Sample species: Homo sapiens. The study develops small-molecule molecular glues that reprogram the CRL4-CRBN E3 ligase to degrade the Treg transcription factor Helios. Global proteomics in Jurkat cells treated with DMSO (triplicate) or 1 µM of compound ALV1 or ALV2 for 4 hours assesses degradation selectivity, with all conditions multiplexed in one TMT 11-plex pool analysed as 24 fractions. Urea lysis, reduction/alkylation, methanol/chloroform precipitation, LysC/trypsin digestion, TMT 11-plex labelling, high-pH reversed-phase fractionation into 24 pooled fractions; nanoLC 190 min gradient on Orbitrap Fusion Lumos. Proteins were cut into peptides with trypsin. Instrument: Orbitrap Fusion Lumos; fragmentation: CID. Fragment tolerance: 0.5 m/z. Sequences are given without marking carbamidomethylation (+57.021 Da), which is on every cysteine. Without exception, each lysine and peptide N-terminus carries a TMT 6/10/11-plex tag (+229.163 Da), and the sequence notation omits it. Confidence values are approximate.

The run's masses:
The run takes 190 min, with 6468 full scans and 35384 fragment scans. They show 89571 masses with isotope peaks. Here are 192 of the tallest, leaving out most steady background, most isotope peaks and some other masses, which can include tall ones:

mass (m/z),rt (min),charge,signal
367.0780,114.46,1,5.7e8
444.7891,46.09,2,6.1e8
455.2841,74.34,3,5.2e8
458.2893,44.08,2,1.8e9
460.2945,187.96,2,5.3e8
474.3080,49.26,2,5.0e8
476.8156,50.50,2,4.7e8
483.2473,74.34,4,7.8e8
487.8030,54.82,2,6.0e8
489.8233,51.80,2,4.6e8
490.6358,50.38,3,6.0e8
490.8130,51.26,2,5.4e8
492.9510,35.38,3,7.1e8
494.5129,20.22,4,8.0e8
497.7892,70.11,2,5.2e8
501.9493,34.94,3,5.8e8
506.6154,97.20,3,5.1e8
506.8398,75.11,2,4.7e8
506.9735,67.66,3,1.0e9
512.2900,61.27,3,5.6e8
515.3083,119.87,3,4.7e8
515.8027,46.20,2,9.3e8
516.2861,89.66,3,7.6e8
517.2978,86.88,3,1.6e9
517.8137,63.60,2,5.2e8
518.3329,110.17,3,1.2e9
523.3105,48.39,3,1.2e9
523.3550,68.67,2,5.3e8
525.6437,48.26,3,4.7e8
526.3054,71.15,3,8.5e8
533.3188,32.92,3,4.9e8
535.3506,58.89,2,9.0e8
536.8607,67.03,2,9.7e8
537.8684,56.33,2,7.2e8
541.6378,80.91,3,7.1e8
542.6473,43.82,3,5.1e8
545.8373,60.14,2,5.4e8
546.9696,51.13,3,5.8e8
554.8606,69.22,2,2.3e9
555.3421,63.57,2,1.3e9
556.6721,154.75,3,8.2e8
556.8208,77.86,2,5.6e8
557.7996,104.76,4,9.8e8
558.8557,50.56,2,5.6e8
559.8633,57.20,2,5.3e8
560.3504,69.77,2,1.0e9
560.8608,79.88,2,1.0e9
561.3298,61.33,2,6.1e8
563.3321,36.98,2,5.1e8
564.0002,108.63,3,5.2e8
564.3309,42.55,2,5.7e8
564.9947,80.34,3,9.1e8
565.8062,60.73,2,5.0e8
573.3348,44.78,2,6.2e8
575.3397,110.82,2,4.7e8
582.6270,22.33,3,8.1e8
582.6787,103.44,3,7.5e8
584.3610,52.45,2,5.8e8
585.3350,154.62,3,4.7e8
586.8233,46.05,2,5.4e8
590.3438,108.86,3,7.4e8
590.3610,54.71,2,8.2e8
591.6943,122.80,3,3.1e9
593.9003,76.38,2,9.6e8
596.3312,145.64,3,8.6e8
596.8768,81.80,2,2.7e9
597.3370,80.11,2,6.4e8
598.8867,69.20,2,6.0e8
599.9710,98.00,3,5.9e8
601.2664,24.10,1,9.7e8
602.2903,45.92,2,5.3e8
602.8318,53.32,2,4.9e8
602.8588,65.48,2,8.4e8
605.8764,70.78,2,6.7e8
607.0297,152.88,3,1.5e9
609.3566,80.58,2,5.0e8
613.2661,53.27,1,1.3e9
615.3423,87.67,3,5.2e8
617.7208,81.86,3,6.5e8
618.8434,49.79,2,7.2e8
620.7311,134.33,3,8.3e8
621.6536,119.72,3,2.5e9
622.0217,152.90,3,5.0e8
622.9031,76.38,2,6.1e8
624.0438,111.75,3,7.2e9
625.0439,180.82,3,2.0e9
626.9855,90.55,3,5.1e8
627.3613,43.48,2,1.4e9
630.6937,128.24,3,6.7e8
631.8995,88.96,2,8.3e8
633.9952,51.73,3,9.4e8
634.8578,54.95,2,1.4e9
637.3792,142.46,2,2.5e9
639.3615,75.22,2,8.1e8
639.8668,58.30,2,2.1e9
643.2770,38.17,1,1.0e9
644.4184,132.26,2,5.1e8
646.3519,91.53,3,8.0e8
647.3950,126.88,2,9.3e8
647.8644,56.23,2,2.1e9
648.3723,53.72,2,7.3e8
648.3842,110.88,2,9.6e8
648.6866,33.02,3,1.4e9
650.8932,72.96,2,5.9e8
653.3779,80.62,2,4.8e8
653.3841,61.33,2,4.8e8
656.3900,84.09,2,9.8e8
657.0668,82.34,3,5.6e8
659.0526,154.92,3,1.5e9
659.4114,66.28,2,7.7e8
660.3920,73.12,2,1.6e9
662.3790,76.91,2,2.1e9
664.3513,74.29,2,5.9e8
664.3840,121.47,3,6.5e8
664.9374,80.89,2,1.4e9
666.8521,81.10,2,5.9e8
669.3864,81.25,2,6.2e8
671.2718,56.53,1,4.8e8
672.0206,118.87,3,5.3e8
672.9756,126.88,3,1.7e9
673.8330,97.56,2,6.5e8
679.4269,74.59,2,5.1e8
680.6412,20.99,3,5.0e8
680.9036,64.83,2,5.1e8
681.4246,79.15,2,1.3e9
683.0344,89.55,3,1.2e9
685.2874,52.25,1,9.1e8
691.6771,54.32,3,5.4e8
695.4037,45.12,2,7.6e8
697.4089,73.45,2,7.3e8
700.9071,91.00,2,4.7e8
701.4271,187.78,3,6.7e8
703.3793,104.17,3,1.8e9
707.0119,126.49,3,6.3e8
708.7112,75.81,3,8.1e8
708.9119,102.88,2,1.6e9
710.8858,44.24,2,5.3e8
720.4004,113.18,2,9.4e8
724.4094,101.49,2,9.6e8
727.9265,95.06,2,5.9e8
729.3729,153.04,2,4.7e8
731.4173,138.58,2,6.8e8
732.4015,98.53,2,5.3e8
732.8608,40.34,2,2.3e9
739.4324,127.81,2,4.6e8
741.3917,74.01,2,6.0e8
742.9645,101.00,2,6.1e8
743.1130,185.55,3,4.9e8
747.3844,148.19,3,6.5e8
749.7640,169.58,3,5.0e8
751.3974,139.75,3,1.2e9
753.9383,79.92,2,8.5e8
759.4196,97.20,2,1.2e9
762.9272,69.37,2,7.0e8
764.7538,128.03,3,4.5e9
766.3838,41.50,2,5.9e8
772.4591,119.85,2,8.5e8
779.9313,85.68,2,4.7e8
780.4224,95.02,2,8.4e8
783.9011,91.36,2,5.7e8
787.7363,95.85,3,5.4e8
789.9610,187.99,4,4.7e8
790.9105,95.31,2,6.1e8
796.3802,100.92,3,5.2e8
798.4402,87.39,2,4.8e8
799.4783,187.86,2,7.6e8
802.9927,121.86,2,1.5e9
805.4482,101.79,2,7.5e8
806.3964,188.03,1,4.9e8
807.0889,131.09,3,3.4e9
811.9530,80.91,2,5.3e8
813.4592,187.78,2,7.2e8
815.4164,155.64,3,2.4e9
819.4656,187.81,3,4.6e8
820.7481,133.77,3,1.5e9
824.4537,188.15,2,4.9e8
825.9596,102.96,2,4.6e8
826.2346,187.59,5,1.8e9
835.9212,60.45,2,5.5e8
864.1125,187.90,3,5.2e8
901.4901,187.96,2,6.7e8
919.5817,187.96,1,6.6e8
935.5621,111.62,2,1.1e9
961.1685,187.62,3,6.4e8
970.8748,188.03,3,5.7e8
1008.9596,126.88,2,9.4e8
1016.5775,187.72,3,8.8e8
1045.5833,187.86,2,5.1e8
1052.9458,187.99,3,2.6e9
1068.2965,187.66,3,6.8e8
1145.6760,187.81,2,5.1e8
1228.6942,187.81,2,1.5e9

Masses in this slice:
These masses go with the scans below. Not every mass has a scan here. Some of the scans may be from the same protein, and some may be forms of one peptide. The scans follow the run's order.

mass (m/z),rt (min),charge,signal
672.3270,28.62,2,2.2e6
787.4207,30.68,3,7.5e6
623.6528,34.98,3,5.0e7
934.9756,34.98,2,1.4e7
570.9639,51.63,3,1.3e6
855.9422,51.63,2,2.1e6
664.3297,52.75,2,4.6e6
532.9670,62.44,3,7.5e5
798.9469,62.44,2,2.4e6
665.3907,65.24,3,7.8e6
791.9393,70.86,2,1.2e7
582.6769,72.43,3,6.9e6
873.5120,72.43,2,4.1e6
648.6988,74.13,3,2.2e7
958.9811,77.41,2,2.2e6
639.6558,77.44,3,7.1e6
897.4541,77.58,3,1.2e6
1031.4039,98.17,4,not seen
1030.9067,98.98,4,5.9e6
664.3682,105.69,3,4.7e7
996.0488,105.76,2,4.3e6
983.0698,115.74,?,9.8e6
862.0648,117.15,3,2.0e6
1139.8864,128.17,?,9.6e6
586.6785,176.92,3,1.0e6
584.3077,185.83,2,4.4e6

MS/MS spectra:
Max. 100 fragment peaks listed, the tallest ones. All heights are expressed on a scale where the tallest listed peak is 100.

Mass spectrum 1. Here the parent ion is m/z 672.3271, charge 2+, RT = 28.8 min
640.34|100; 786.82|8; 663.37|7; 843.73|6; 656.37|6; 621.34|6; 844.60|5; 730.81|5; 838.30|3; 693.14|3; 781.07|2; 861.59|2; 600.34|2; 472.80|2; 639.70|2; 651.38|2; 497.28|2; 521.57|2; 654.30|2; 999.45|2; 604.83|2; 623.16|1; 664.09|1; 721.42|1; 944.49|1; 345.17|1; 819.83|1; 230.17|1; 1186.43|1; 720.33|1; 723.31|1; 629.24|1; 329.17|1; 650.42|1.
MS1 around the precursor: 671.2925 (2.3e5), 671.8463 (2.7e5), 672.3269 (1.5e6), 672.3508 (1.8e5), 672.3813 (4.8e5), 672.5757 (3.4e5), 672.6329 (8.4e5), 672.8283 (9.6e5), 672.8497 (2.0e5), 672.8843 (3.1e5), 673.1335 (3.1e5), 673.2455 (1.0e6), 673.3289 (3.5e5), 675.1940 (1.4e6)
Possible identities:
- DFEVSM[Oxidation]NTR	0.90
Fragment assignments:
mz,ion
621.34,b3+
720.33,b4+
663.37,precursor-H2O++

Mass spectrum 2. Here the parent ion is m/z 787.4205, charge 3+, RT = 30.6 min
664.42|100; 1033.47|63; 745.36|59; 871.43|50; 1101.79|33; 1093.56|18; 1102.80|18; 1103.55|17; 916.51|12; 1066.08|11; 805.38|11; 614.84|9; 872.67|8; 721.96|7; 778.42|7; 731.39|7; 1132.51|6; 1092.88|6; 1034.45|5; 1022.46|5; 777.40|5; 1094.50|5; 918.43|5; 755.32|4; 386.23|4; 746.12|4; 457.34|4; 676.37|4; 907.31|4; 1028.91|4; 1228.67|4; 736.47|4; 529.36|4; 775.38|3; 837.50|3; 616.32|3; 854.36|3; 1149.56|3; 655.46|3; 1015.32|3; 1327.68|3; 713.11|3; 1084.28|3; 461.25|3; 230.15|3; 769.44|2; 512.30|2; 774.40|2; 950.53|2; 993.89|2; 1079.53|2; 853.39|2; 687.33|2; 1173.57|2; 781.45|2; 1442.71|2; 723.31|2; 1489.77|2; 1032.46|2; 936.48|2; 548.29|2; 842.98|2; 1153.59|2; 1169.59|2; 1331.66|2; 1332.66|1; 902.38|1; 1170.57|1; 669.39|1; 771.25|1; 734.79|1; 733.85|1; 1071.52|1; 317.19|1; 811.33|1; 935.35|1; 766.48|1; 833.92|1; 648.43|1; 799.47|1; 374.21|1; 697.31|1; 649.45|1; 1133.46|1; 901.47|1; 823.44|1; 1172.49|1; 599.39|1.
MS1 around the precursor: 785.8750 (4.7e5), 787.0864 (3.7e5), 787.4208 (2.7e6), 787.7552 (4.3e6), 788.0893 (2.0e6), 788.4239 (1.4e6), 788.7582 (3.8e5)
Possible identities:
- SGSSQELDVKPSASPQER	0.99
Fragment assignments:
mz,ion
529.36,y4+
616.32,y5+
774.40,y7+
871.43,y8+
1228.67,y9+
614.84,y9++
1327.68,y10+
664.42,y10++
1442.71,y11+
721.96,y11++
778.42,y12++
950.53,y15++
1022.46,y17++
461.25,b3+
676.37,b5+
805.38,b6+
918.43,b7+
1033.47,b8+
1132.51,b9+
1489.77,b10+
745.36,b10++
837.50,b12++
916.51,b14++
1093.56,b17++
512.30,y4-NH3+
854.36,y8-NH3+
655.46,y10-H2O++
769.44,y12-H2O++
736.47,b10-H2O++
777.40,a6+
1034.45,b8+ isotope
1133.46,b9+ isotope

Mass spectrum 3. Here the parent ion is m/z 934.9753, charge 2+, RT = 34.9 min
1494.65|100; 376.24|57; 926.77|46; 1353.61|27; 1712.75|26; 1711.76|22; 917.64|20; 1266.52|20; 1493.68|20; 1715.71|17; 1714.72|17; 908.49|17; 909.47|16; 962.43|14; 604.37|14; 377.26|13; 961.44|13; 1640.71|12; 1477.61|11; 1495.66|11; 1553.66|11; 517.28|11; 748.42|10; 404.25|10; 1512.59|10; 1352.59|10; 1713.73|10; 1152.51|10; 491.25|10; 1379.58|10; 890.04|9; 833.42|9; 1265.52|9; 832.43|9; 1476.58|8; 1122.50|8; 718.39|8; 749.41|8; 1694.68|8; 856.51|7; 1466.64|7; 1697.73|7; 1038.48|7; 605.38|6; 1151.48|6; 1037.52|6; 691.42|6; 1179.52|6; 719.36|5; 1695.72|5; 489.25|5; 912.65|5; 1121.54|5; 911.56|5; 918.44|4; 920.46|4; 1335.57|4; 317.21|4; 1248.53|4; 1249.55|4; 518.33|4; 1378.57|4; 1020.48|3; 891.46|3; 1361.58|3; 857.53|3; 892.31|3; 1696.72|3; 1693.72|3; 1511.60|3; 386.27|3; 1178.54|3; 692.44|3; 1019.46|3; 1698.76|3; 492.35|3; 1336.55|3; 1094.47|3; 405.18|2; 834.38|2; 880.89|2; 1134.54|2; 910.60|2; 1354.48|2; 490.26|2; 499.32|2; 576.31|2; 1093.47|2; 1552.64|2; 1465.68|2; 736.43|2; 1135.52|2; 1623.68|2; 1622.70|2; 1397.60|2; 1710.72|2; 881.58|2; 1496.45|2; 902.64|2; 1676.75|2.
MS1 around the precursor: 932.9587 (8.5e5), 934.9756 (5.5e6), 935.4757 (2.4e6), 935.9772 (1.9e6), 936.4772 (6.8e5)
Possible identities:
- SSLSNNECGSLDK	0.99
Fragment assignments:
mz,ion
491.25,y2+
691.42,y4+
748.42,y5+
908.49,y6+
1037.52,y7+
1151.48,y8+
1352.59,y10+
317.21,b1+
404.25,b2+
517.28,b3+
718.39,b5+
832.43,b6+
961.44,b7+
1121.54,b8+
1178.54,b9+
1378.57,b11+
1493.68,b12+
891.46,y6-NH3+
1019.46,y7-H2O+
1020.48,y7-NH3+
1134.54,y8-NH3+
1335.57,y10-NH3+
386.27,b2-H2O+
499.32,b3-H2O+
1361.58,b11-NH3+
1476.58,b12-NH3+
489.25,a3+
376.24,y1+ or a2+
604.37,b4+ or y3+
1265.52,b10+ or y9+
926.77,precursor-NH3++
405.18,b2+ isotope
492.35,y2+ isotope
518.33,b3+ isotope
692.44,y4+ isotope
1135.52,y8-NH3+ isotope
1336.55,y10-NH3+ isotope

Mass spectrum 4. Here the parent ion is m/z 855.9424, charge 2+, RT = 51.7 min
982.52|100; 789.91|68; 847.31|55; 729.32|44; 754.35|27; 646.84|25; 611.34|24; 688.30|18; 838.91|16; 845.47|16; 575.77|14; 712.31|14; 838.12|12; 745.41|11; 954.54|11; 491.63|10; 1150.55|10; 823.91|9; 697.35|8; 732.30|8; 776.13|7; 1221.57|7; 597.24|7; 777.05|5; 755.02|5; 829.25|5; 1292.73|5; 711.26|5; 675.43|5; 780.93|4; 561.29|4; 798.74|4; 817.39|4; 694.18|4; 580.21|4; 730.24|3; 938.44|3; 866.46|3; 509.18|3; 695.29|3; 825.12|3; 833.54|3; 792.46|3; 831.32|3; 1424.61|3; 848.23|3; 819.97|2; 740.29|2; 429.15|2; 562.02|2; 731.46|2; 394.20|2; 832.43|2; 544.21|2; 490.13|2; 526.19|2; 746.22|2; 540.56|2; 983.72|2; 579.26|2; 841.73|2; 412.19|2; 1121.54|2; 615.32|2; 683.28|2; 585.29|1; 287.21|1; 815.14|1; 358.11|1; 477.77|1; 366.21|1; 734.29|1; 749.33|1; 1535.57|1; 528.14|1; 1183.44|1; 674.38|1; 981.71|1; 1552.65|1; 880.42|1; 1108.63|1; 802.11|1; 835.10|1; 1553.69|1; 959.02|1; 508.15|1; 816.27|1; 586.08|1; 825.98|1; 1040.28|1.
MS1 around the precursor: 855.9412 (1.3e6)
Possible identities:
- GPGSGFLHPAAATNAN	0.99
Fragment assignments:
mz,ion
490.13,y5+
561.29,y6+
729.32,y8+
866.46,y9+
1424.61,y15+
732.30,b6+
845.47,b7+
982.52,b8+
491.63,b8++
1150.55,b10+
575.77,b10++
1221.57,b11+
611.34,b11++
1292.73,b12+
646.84,b12++
697.35,b13++
754.35,b14++
789.91,b15++
544.21,y6-NH3+
711.26,y8-H2O+
712.31,y8-NH3+
688.30,b13-H2O++
745.41,b14-H2O++
817.39,a7+
954.54,a8+
847.31,precursor-H2O++
730.24,y8+ isotope

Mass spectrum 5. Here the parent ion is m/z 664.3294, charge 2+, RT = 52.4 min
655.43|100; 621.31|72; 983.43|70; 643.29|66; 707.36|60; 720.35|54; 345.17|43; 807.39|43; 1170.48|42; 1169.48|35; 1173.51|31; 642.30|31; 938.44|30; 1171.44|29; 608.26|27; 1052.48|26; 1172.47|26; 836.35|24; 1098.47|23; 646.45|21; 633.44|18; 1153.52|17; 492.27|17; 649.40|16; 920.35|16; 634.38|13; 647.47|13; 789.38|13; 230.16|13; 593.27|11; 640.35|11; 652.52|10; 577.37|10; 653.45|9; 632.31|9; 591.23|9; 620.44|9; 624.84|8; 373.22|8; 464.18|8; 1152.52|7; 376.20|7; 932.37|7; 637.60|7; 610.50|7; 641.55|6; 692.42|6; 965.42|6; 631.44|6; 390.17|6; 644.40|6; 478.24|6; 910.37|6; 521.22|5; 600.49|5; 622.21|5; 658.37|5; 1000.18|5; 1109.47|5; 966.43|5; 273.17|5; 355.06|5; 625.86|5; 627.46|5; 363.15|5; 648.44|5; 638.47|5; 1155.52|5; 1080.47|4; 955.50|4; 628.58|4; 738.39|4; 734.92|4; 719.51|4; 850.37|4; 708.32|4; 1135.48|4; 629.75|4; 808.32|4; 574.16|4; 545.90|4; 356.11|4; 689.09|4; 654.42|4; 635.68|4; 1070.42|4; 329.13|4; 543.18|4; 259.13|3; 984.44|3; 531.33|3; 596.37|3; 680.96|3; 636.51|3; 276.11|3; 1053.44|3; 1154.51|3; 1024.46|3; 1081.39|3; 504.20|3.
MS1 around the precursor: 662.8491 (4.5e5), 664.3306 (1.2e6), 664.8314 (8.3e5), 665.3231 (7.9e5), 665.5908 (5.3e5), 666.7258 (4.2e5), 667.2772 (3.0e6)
Possible identities:
- DFEVSMNTR	0.99
Fragment assignments:
mz,ion
276.11,y2+
390.17,y3+
521.22,y4+
608.26,y5+
707.36,y6+
836.35,y7+
983.43,y8+
345.17,b1+
492.27,b2+
621.31,b3+
720.35,b4+
807.39,b5+
938.44,b6+
1052.48,b7+
1153.52,b8+
259.13,y2-NH3+
373.22,y3-NH3+
504.20,y4-NH3+
591.23,y5-NH3+
965.42,y8-H2O+
789.38,b5-H2O+
920.35,b6-H2O+
1135.48,b8-H2O+
464.18,a2+
593.27,a3+
1024.46,a7+
655.43,precursor-H2O++
622.21,b3+ isotope
708.32,y6+ isotope
808.32,b5+ isotope
984.44,y8+ isotope
1053.44,b7+ isotope
1154.51,b8+ isotope

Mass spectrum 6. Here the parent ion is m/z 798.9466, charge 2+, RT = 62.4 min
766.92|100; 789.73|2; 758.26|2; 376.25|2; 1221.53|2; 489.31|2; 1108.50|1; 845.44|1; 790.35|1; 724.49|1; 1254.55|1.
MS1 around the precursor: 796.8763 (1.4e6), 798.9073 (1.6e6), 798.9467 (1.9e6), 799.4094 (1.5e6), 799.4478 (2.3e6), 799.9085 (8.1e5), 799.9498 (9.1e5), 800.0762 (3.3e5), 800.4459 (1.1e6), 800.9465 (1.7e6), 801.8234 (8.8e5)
Possible identities:
- LSCM[Oxidation]ANSVIK	0.90
Fragment assignments:
mz,ion
376.25,y1+
489.31,y2+
1108.50,b8+
1221.53,b9+
790.35,b5-H2O+

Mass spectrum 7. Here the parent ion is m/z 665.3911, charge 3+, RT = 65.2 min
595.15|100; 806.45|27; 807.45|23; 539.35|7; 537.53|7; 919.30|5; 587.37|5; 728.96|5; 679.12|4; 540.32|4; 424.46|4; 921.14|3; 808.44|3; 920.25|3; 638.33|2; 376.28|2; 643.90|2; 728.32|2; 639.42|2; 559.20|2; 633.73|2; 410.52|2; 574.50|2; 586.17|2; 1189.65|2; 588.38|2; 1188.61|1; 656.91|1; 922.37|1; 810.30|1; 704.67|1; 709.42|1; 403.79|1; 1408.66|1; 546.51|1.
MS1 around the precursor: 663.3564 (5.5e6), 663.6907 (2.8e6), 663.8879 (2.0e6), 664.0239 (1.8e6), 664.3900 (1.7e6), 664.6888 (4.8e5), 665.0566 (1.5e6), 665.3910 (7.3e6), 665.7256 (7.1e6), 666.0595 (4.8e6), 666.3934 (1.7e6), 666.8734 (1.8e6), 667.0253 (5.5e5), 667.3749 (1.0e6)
Possible identities:
- KPYPEDPAVYK	0.99
Fragment assignments:
mz,ion
376.28,y1+
539.35,y2+
638.33,y3+
709.42,y4+
806.45,y5+
587.37,b1+
424.46,b3++
537.53,b5++
1188.61,b6+
595.15,b6++
679.12,b8++
588.38,b1+ isotope

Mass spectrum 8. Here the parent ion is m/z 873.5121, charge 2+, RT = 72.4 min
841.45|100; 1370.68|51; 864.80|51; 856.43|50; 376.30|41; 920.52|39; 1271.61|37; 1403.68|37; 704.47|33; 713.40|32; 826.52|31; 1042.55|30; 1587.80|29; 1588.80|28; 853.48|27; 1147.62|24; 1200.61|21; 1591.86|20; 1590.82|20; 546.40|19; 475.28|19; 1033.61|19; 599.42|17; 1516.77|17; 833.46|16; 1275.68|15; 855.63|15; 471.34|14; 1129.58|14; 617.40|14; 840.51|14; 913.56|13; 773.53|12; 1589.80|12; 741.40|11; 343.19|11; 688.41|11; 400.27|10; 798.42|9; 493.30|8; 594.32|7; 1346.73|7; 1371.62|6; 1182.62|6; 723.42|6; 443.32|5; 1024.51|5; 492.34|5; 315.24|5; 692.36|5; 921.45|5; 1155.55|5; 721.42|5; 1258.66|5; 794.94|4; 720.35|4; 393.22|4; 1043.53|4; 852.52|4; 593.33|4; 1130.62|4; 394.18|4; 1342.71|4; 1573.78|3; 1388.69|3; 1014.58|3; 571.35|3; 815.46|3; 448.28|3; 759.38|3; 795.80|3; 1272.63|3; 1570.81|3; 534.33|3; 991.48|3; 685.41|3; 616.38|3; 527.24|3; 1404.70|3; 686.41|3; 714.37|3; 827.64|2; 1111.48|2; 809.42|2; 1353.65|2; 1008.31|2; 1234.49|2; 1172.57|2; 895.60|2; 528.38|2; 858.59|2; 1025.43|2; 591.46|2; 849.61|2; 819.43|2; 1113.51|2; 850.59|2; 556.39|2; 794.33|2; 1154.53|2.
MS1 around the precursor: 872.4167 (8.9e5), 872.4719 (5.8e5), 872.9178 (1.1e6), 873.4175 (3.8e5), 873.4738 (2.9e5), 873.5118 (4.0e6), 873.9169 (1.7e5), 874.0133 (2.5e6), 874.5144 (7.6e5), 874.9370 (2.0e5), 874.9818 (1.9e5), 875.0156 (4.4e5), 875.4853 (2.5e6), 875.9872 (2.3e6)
Possible identities:
- LGAQNLSESAAVK	0.99
Fragment assignments:
mz,ion
376.30,y1+
475.28,y2+
546.40,y3+
617.40,y4+
704.47,y5+
833.46,y6+
920.52,y7+
1033.61,y8+
1147.62,y9+
1275.68,y10+
1346.73,y11+
1403.68,y12+
343.19,b1+
400.27,b2+
471.34,b3+
713.40,b5+
826.52,b6+
913.56,b7+
1042.55,b8+
1129.58,b9+
1200.61,b10+
1271.61,b11+
1370.68,b12+
815.46,y6-H2O+
1258.66,y10-NH3+
809.42,b6-NH3+
895.60,b7-H2O+
1024.51,b8-H2O+
1182.62,b10-H2O+
1353.65,b12-NH3+
315.24,a1+
443.32,a3+
571.35,a4+
685.41,a5+
1014.58,a8+
1342.71,a12+
599.42,b4+ or y4-H2O+
864.80,precursor-H2O++
714.37,b5+ isotope
827.64,b6+ isotope
921.45,y7+ isotope
1025.43,b8-H2O+ isotope
1043.53,b8+ isotope
1272.63,b11+ isotope
1371.62,b12+ isotope
1404.70,y12+ isotope

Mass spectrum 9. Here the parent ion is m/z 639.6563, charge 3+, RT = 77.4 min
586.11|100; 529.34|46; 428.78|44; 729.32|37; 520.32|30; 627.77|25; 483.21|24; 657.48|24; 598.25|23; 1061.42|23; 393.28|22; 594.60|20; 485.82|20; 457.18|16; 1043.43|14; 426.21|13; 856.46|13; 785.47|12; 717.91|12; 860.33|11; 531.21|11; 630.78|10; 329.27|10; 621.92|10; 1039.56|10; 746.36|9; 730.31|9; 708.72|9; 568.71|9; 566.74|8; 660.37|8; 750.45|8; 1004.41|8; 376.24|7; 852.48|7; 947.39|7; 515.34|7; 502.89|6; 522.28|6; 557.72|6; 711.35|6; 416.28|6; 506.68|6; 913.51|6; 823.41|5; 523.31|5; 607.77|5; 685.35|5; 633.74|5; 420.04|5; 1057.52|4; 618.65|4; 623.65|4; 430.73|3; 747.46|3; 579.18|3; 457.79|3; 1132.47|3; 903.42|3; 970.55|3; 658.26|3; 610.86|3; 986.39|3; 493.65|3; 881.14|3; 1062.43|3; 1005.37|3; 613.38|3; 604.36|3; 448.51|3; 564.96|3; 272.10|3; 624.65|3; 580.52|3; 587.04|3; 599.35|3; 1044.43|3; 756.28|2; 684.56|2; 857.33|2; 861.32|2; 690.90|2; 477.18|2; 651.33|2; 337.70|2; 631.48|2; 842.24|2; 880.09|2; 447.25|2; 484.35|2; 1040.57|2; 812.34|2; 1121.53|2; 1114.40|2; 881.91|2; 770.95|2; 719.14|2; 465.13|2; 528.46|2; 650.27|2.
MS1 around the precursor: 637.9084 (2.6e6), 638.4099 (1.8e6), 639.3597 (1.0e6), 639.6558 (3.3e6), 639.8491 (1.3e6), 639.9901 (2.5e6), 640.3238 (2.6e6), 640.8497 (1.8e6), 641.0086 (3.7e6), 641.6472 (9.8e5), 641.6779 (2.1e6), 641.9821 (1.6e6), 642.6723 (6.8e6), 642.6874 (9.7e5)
Possible identities:
- SVLQQAGGSMMDGPGPR	0.99
Fragment assignments:
mz,ion
272.10,y2+
426.21,y4+
483.21,y5+
598.25,y6+
729.32,y7+
860.33,y8+
430.73,y8++
947.39,y9+
1004.41,y10+
1061.42,y11+
531.21,y11++
1132.47,y12+
566.74,y12++
630.78,y13++
416.28,b2+
657.48,b4+
785.47,b5+
393.28,b5++
856.46,b6+
428.78,b6++
913.51,b7+
970.55,b8+
485.82,b8++
1057.52,b9+
594.60,b10++
717.91,b12++
746.36,b13++
1043.43,y11-H2O+
621.92,y13-H2O++
1039.56,b9-H2O+
520.32,b9-H2O++
586.11,b10-H2O++
708.72,b12-H2O++
329.27,y3+ or b4++
529.34,b3+ or b9++
484.35,y5+ isotope
599.35,y6+ isotope
730.31,y7+ isotope
857.33,b6+ isotope
861.32,y8+ isotope
1005.37,y10+ isotope
1062.43,y11+ isotope

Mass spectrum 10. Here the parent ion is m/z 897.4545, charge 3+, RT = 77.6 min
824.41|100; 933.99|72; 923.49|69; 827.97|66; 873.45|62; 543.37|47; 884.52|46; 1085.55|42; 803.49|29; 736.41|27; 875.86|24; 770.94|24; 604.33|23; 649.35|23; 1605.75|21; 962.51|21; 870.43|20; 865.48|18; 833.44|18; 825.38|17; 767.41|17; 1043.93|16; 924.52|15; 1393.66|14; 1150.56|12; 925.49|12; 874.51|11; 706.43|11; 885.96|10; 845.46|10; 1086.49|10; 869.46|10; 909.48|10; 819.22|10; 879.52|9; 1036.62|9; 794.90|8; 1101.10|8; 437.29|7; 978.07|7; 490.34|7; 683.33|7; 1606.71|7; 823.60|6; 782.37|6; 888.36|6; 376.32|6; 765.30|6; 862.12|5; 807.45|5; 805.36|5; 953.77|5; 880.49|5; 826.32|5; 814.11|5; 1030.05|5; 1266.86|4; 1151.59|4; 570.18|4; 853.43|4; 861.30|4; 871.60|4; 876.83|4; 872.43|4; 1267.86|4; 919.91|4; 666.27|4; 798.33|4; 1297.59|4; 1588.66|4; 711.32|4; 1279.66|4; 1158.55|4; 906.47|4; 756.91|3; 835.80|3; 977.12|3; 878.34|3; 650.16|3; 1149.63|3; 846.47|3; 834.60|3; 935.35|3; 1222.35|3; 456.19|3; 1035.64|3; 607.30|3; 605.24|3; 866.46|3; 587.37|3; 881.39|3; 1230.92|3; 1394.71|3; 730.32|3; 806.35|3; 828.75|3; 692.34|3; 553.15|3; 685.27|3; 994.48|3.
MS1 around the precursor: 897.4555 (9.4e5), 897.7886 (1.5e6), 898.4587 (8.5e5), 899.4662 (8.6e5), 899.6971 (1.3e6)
Possible identities:
- YLTEHPDPN[Deamidated]NENIVGYNNK	0.95
Fragment assignments:
mz,ion
376.32,y1+
490.34,y2+
604.33,y3+
767.41,y4+
824.41,y5+
923.49,y6+
1036.62,y7+
1150.56,y8+
1279.66,y9+
1393.66,y10+
1605.75,y12+
803.49,y12++
909.48,y14++
978.07,y15++
607.30,b3+
736.41,b4+
873.45,b5+
1085.55,b7+
543.37,b7++
1297.59,b9+
649.35,b9++
706.43,b10++
770.94,b11++
827.97,b12++
884.52,b13++
933.99,b14++
962.51,b15++
1043.93,b16++
1101.10,b17++
906.47,y6-NH3+
845.46,a5+
794.90,y12-NH3++ or y12-H2O++
875.86,b13-NH3++ or b13-H2O++
605.24,y3+ isotope
825.38,y5+ isotope
874.51,b5+ isotope
924.52,y6+ isotope
1086.49,b7+ isotope
1151.59,y8+ isotope
1394.71,y10+ isotope
1606.71,y12+ isotope

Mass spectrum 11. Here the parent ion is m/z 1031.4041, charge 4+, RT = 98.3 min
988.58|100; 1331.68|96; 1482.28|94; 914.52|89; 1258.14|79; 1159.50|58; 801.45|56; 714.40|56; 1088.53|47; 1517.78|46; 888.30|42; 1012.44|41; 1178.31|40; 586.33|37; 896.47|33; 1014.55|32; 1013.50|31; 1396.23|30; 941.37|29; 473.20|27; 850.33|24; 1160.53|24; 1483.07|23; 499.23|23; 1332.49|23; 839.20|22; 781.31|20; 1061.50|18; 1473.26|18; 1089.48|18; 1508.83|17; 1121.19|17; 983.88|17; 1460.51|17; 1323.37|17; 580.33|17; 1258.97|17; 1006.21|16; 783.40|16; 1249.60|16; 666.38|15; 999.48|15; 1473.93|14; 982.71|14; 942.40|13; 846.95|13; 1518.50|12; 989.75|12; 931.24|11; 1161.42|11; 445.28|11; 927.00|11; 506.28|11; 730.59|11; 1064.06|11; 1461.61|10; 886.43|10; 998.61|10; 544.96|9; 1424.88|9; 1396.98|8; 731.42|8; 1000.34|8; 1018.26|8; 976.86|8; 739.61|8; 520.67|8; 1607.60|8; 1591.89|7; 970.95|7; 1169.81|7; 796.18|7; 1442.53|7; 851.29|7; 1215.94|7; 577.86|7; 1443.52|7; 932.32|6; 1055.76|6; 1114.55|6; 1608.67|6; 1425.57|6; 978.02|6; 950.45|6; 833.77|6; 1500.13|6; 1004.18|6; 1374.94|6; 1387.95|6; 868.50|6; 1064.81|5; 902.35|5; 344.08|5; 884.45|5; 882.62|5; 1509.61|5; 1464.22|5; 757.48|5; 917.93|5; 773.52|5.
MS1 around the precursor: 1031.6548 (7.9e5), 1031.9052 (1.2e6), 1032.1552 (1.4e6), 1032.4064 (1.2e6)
Possible identities:
- LYCDCFAN[Deamidated]GEFCNNCNCTNCYNNLEHENER at M+1	0.90
Fragment assignments:
mz,ion
577.86,y9++
739.61,y11++
846.95,y13++
927.00,y14++
983.88,y15++
1064.06,y16++
1121.19,y17++
1178.31,y18++
1258.14,y19++
839.20,y19+++
888.30,y20+++
1396.23,y21++
931.24,y21+++
1424.88,y22++
1482.28,y23++
988.58,y23+++
1517.78,y24++
1012.44,y24+++
1114.55,y26+++
506.28,b2+
666.38,b3+
781.31,b4+
941.37,b5+
1088.53,b6+
544.96,b6++
1159.50,b7+
1607.60,b11+
998.61,b14++
1473.26,y23-H2O++
1442.53,b10-H2O+
1331.68,y20++ or b9+
1460.51,b10+ or y11-NH3+
942.40,b5+ isotope
1089.48,b6+ isotope
1160.53,b7+ isotope
1608.67,b11+ isotope

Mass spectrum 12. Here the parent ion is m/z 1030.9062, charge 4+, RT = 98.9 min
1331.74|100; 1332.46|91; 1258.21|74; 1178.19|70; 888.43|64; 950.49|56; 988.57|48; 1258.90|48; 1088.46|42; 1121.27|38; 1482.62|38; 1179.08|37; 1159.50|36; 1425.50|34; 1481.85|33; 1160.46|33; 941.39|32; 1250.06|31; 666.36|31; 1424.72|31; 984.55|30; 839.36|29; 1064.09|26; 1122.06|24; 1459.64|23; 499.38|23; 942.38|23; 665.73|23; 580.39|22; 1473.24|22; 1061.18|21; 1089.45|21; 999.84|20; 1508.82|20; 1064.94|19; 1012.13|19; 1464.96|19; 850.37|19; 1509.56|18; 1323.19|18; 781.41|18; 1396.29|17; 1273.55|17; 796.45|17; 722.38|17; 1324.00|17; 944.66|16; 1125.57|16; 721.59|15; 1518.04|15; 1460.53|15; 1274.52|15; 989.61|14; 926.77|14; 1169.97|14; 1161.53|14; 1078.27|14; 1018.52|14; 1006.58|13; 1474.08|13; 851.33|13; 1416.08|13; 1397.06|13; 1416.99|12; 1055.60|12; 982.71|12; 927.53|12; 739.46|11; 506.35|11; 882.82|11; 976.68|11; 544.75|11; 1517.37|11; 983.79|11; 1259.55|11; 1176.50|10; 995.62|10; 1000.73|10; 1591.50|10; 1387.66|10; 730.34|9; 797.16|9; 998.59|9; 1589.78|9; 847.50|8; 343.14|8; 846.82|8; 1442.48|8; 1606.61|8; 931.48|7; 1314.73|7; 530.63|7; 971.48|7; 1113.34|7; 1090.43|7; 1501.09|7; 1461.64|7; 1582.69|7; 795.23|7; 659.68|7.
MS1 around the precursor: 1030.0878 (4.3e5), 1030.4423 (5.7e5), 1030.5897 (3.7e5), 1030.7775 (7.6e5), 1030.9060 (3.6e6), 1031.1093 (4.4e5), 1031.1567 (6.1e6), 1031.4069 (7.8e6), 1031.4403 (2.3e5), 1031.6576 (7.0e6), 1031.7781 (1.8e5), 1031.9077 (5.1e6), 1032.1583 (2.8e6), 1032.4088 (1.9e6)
Possible identities:
- LYCDCFANGEFCNNCNCTNCYNNLEHENER	0.99
Fragment assignments:
mz,ion
739.46,y11++
1591.50,y12+
846.82,y13++
1064.09,y16++
1121.27,y17++
1178.19,y18++
1258.21,y19++
1331.74,y20++
888.43,y20+++
1396.29,y21++
1424.72,y22++
1481.85,y23++
1517.37,y24++
506.35,b2+
666.36,b3+
781.41,b4+
941.39,b5+
1088.46,b6+
1159.50,b7+
1273.55,b8+
1459.64,b10+
1606.61,b11+
1442.48,b10-NH3+
942.38,b5+ isotope
1089.45,b6+ isotope
1160.46,b7+ isotope
1274.52,b8+ isotope

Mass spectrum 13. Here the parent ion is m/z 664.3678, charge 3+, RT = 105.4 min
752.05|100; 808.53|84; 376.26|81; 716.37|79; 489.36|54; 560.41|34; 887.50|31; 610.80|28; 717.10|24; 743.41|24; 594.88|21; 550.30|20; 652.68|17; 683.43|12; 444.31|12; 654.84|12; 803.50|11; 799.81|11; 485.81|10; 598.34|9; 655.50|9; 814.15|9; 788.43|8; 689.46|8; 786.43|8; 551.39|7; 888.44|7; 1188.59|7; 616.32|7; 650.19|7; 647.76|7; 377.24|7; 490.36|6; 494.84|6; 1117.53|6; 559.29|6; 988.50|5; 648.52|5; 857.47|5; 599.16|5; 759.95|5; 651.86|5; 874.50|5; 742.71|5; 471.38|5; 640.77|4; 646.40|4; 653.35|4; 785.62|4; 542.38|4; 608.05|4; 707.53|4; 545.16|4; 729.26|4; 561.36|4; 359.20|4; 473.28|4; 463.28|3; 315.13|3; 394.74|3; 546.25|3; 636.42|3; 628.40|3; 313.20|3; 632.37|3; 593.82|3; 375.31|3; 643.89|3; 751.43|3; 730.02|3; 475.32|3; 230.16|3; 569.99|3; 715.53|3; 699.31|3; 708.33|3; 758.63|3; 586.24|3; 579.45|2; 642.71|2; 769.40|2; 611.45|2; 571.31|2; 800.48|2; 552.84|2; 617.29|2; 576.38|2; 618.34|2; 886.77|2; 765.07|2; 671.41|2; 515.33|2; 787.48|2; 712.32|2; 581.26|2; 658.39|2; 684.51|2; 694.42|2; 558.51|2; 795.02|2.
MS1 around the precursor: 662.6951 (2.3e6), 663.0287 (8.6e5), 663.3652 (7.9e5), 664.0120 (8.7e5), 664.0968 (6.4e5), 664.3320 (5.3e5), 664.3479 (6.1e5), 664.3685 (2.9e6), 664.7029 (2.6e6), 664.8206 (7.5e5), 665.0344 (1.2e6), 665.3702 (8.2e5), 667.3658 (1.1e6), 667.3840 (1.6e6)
Possible identities:
- EQMVAVTEANEALK	0.99
Fragment assignments:
mz,ion
376.26,y1+
489.36,y2+
560.41,y3+
689.46,y4+
803.50,y5+
874.50,y6+
552.84,y8++
359.20,b1+
788.43,b5+
887.50,b6+
444.31,b6++
988.50,b7+
1117.53,b8+
1188.59,b9+
594.88,b9++
716.37,b11++
752.05,b12++
808.53,b13++
471.38,y2-H2O+
542.38,y3-H2O+
671.41,y4-H2O+
786.43,y5-NH3+
857.47,y6-NH3+
485.81,b7-H2O++
550.30,b8-H2O++
377.24,y1+ isotope
490.36,y2+ isotope
561.36,y3+ isotope
787.48,y5-NH3+ isotope
888.44,b6+ isotope

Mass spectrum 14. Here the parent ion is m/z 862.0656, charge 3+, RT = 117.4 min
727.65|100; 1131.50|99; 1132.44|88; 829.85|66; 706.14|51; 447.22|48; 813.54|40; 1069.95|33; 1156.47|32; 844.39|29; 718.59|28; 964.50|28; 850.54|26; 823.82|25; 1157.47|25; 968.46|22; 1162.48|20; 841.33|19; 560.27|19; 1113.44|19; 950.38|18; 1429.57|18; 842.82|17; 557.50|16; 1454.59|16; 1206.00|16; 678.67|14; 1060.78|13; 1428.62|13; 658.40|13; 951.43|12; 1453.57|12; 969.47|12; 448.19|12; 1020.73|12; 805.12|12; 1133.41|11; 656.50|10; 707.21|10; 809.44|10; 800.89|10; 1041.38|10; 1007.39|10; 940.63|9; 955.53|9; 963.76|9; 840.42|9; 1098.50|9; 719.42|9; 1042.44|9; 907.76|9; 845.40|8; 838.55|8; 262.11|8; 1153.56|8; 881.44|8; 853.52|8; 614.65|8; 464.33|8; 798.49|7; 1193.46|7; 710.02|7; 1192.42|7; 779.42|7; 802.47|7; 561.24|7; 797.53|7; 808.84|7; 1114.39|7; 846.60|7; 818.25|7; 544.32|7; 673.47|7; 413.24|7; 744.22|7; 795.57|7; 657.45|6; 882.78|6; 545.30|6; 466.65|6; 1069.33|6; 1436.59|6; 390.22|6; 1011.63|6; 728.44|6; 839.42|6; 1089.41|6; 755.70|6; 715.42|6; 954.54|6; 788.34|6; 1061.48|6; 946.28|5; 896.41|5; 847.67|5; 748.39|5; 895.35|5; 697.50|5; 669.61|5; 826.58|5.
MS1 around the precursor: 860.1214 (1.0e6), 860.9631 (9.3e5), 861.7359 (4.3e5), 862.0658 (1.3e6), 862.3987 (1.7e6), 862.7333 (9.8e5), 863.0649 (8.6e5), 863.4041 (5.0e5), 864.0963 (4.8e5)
Possible identities:
- FQSDSSSYPTVDSNS[Phospho]LLGQSR	0.90
- FQSDSSSYPTVDS[Phospho]NSLLGQSR	0.10
Fragment assignments (best match):
mz,ion
262.11,y2+
390.22,y3+
447.22,y4+
560.27,y5+
673.47,y6+
840.42,y7+
954.54,y8+
1041.38,y9+
1156.47,y10+
1453.57,y13+
727.65,y13++
808.84,y14++
881.44,b6+
968.46,b7+
1131.50,b8+
1428.62,b11+
1069.95,b17++
1162.48,b19++
1206.00,b20++
1436.59,y13-NH3+
950.38,b7-H2O+
706.14,b11-H2O++
1020.73,b17-H3PO4++
678.67,y12++ or y13-H3PO4++
1113.44,b8-H2O+ or b19-H3PO4++
829.85,precursor-H3PO4+++
448.19,y4+ isotope
561.24,y5+ isotope
969.47,b7+ isotope
1132.44,b8+ isotope
1157.47,y10+ isotope

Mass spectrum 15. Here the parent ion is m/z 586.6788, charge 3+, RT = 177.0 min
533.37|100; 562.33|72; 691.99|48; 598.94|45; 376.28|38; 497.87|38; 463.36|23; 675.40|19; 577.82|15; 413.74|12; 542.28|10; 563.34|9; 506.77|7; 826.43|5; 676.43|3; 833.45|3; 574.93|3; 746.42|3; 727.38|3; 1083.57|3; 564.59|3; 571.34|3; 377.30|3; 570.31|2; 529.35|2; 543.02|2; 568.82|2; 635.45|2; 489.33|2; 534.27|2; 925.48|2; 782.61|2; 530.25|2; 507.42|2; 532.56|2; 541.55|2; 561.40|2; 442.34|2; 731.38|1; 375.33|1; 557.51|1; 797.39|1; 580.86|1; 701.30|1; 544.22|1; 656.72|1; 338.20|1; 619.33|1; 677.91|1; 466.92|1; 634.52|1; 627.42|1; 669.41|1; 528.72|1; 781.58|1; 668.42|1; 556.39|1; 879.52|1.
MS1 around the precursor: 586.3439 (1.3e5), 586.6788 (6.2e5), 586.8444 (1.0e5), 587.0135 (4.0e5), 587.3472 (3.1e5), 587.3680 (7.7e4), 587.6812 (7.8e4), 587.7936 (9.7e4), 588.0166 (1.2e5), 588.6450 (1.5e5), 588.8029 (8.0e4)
Possible identities:
- DAPDVVVSAIWK	0.99
Fragment assignments:
mz,ion
376.28,y1+
562.33,y2+
675.40,y3+
746.42,y4+
833.45,y5+
727.38,b5+
826.43,b6+
413.74,b6++
463.36,b7++
506.77,b8++
1083.57,b9+
542.28,b9++
598.94,b10++
691.99,b11++
497.87,b8-H2O++
533.37,b9-H2O++
377.30,y1+ isotope
563.34,y2+ isotope
676.43,y3+ isotope

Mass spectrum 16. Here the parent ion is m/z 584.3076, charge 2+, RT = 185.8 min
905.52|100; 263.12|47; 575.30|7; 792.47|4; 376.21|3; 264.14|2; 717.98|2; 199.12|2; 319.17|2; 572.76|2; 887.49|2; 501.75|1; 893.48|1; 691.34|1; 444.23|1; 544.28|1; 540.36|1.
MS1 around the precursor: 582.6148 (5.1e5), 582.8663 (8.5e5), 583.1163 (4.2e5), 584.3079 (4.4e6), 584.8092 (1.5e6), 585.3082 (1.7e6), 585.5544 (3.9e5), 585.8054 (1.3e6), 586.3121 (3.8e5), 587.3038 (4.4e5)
Possible identities:
- WQFTLPM[Oxidation]	0.99
Fragment assignments:
mz,ion
263.12,y2+
376.21,y3+
544.28,b2+
691.34,b3+
792.47,b4+
905.52,b5+
887.49,b5-H2O+
575.30,precursor-H2O++

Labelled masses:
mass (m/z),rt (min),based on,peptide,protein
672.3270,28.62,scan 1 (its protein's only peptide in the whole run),DFEVSM[Oxidation]NTR,TGS1 (rests on one peptide)
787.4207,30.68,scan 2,SGSSQELDVKPSASPQER,SRRM2
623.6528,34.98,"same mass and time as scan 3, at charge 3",SSLSNNECGSLDK,RIF1
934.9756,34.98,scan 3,SSLSNNECGSLDK,RIF1
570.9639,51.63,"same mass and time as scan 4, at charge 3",GPGSGFLHPAAATNAN,CNOT4
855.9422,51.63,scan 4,GPGSGFLHPAAATNAN,CNOT4
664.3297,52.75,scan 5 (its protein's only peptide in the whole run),DFEVSMNTR,TGS1 (rests on one peptide)
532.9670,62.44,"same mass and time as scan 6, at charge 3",LSCM[Oxidation]ANSVIK,RIF1
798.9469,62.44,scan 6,LSCM[Oxidation]ANSVIK,RIF1
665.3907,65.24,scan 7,KPYPEDPAVYK,CNOT4
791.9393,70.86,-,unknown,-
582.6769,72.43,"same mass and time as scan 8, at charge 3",LGAQNLSESAAVK,PARK7
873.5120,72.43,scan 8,LGAQNLSESAAVK,PARK7
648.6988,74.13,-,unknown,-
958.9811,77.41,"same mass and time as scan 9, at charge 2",SVLQQAGGSMMDGPGPR,SRRM2
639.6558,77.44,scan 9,SVLQQAGGSMMDGPGPR,SRRM2
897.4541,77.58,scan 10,YLTEHPDPN[Deamidated]NENIVGYNNK,PRPF8
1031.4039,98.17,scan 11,LYCDCFAN[Deamidated]GEFCNNCNCTNCYNNLEHENER at M+1,LIN54
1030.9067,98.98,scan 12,LYCDCFANGEFCNNCNCTNCYNNLEHENER,LIN54
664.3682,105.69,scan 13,EQMVAVTEANEALK,GOLGA3
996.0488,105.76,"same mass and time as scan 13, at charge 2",EQMVAVTEANEALK,GOLGA3
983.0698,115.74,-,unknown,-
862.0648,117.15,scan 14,FQSDSSSYPTVDSNS[Phospho]LLGQSR (site uncertain),SRRM2
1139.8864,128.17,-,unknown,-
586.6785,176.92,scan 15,DAPDVVVSAIWK,RIF1
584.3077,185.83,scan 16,WQFTLPM[Oxidation],PRPF8

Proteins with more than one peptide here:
- Scans 2, 9 and 14: 3 peptides of Serine/arginine repetitive matrix protein 2 (SRRM2, Q9UQ35). These scans cover residues 1138-1158, 1539-1556 and 2147-2163 of its 2752 residues.
- Scans 3, 6 and 15: 3 peptides of Telomere-associated protein RIF1 (RIF1, Q5UIP0). These scans cover residues 492-503, 1148-1160 and 2448-2457 of its 2472 residues.
- Scans 4 and 7: 2 peptides of CCR4-NOT transcription complex subunit 4 (CNOT4, O95628). These scans cover residues 58-68 and 448-463 of its 575 residues.
- Scans 10 and 16: 2 peptides of Pre-mRNA-processing-splicing factor 8 (PRPF8, Q6P2Q9). These scans cover residues 228-234 and 1113-1131 of its 2335 residues.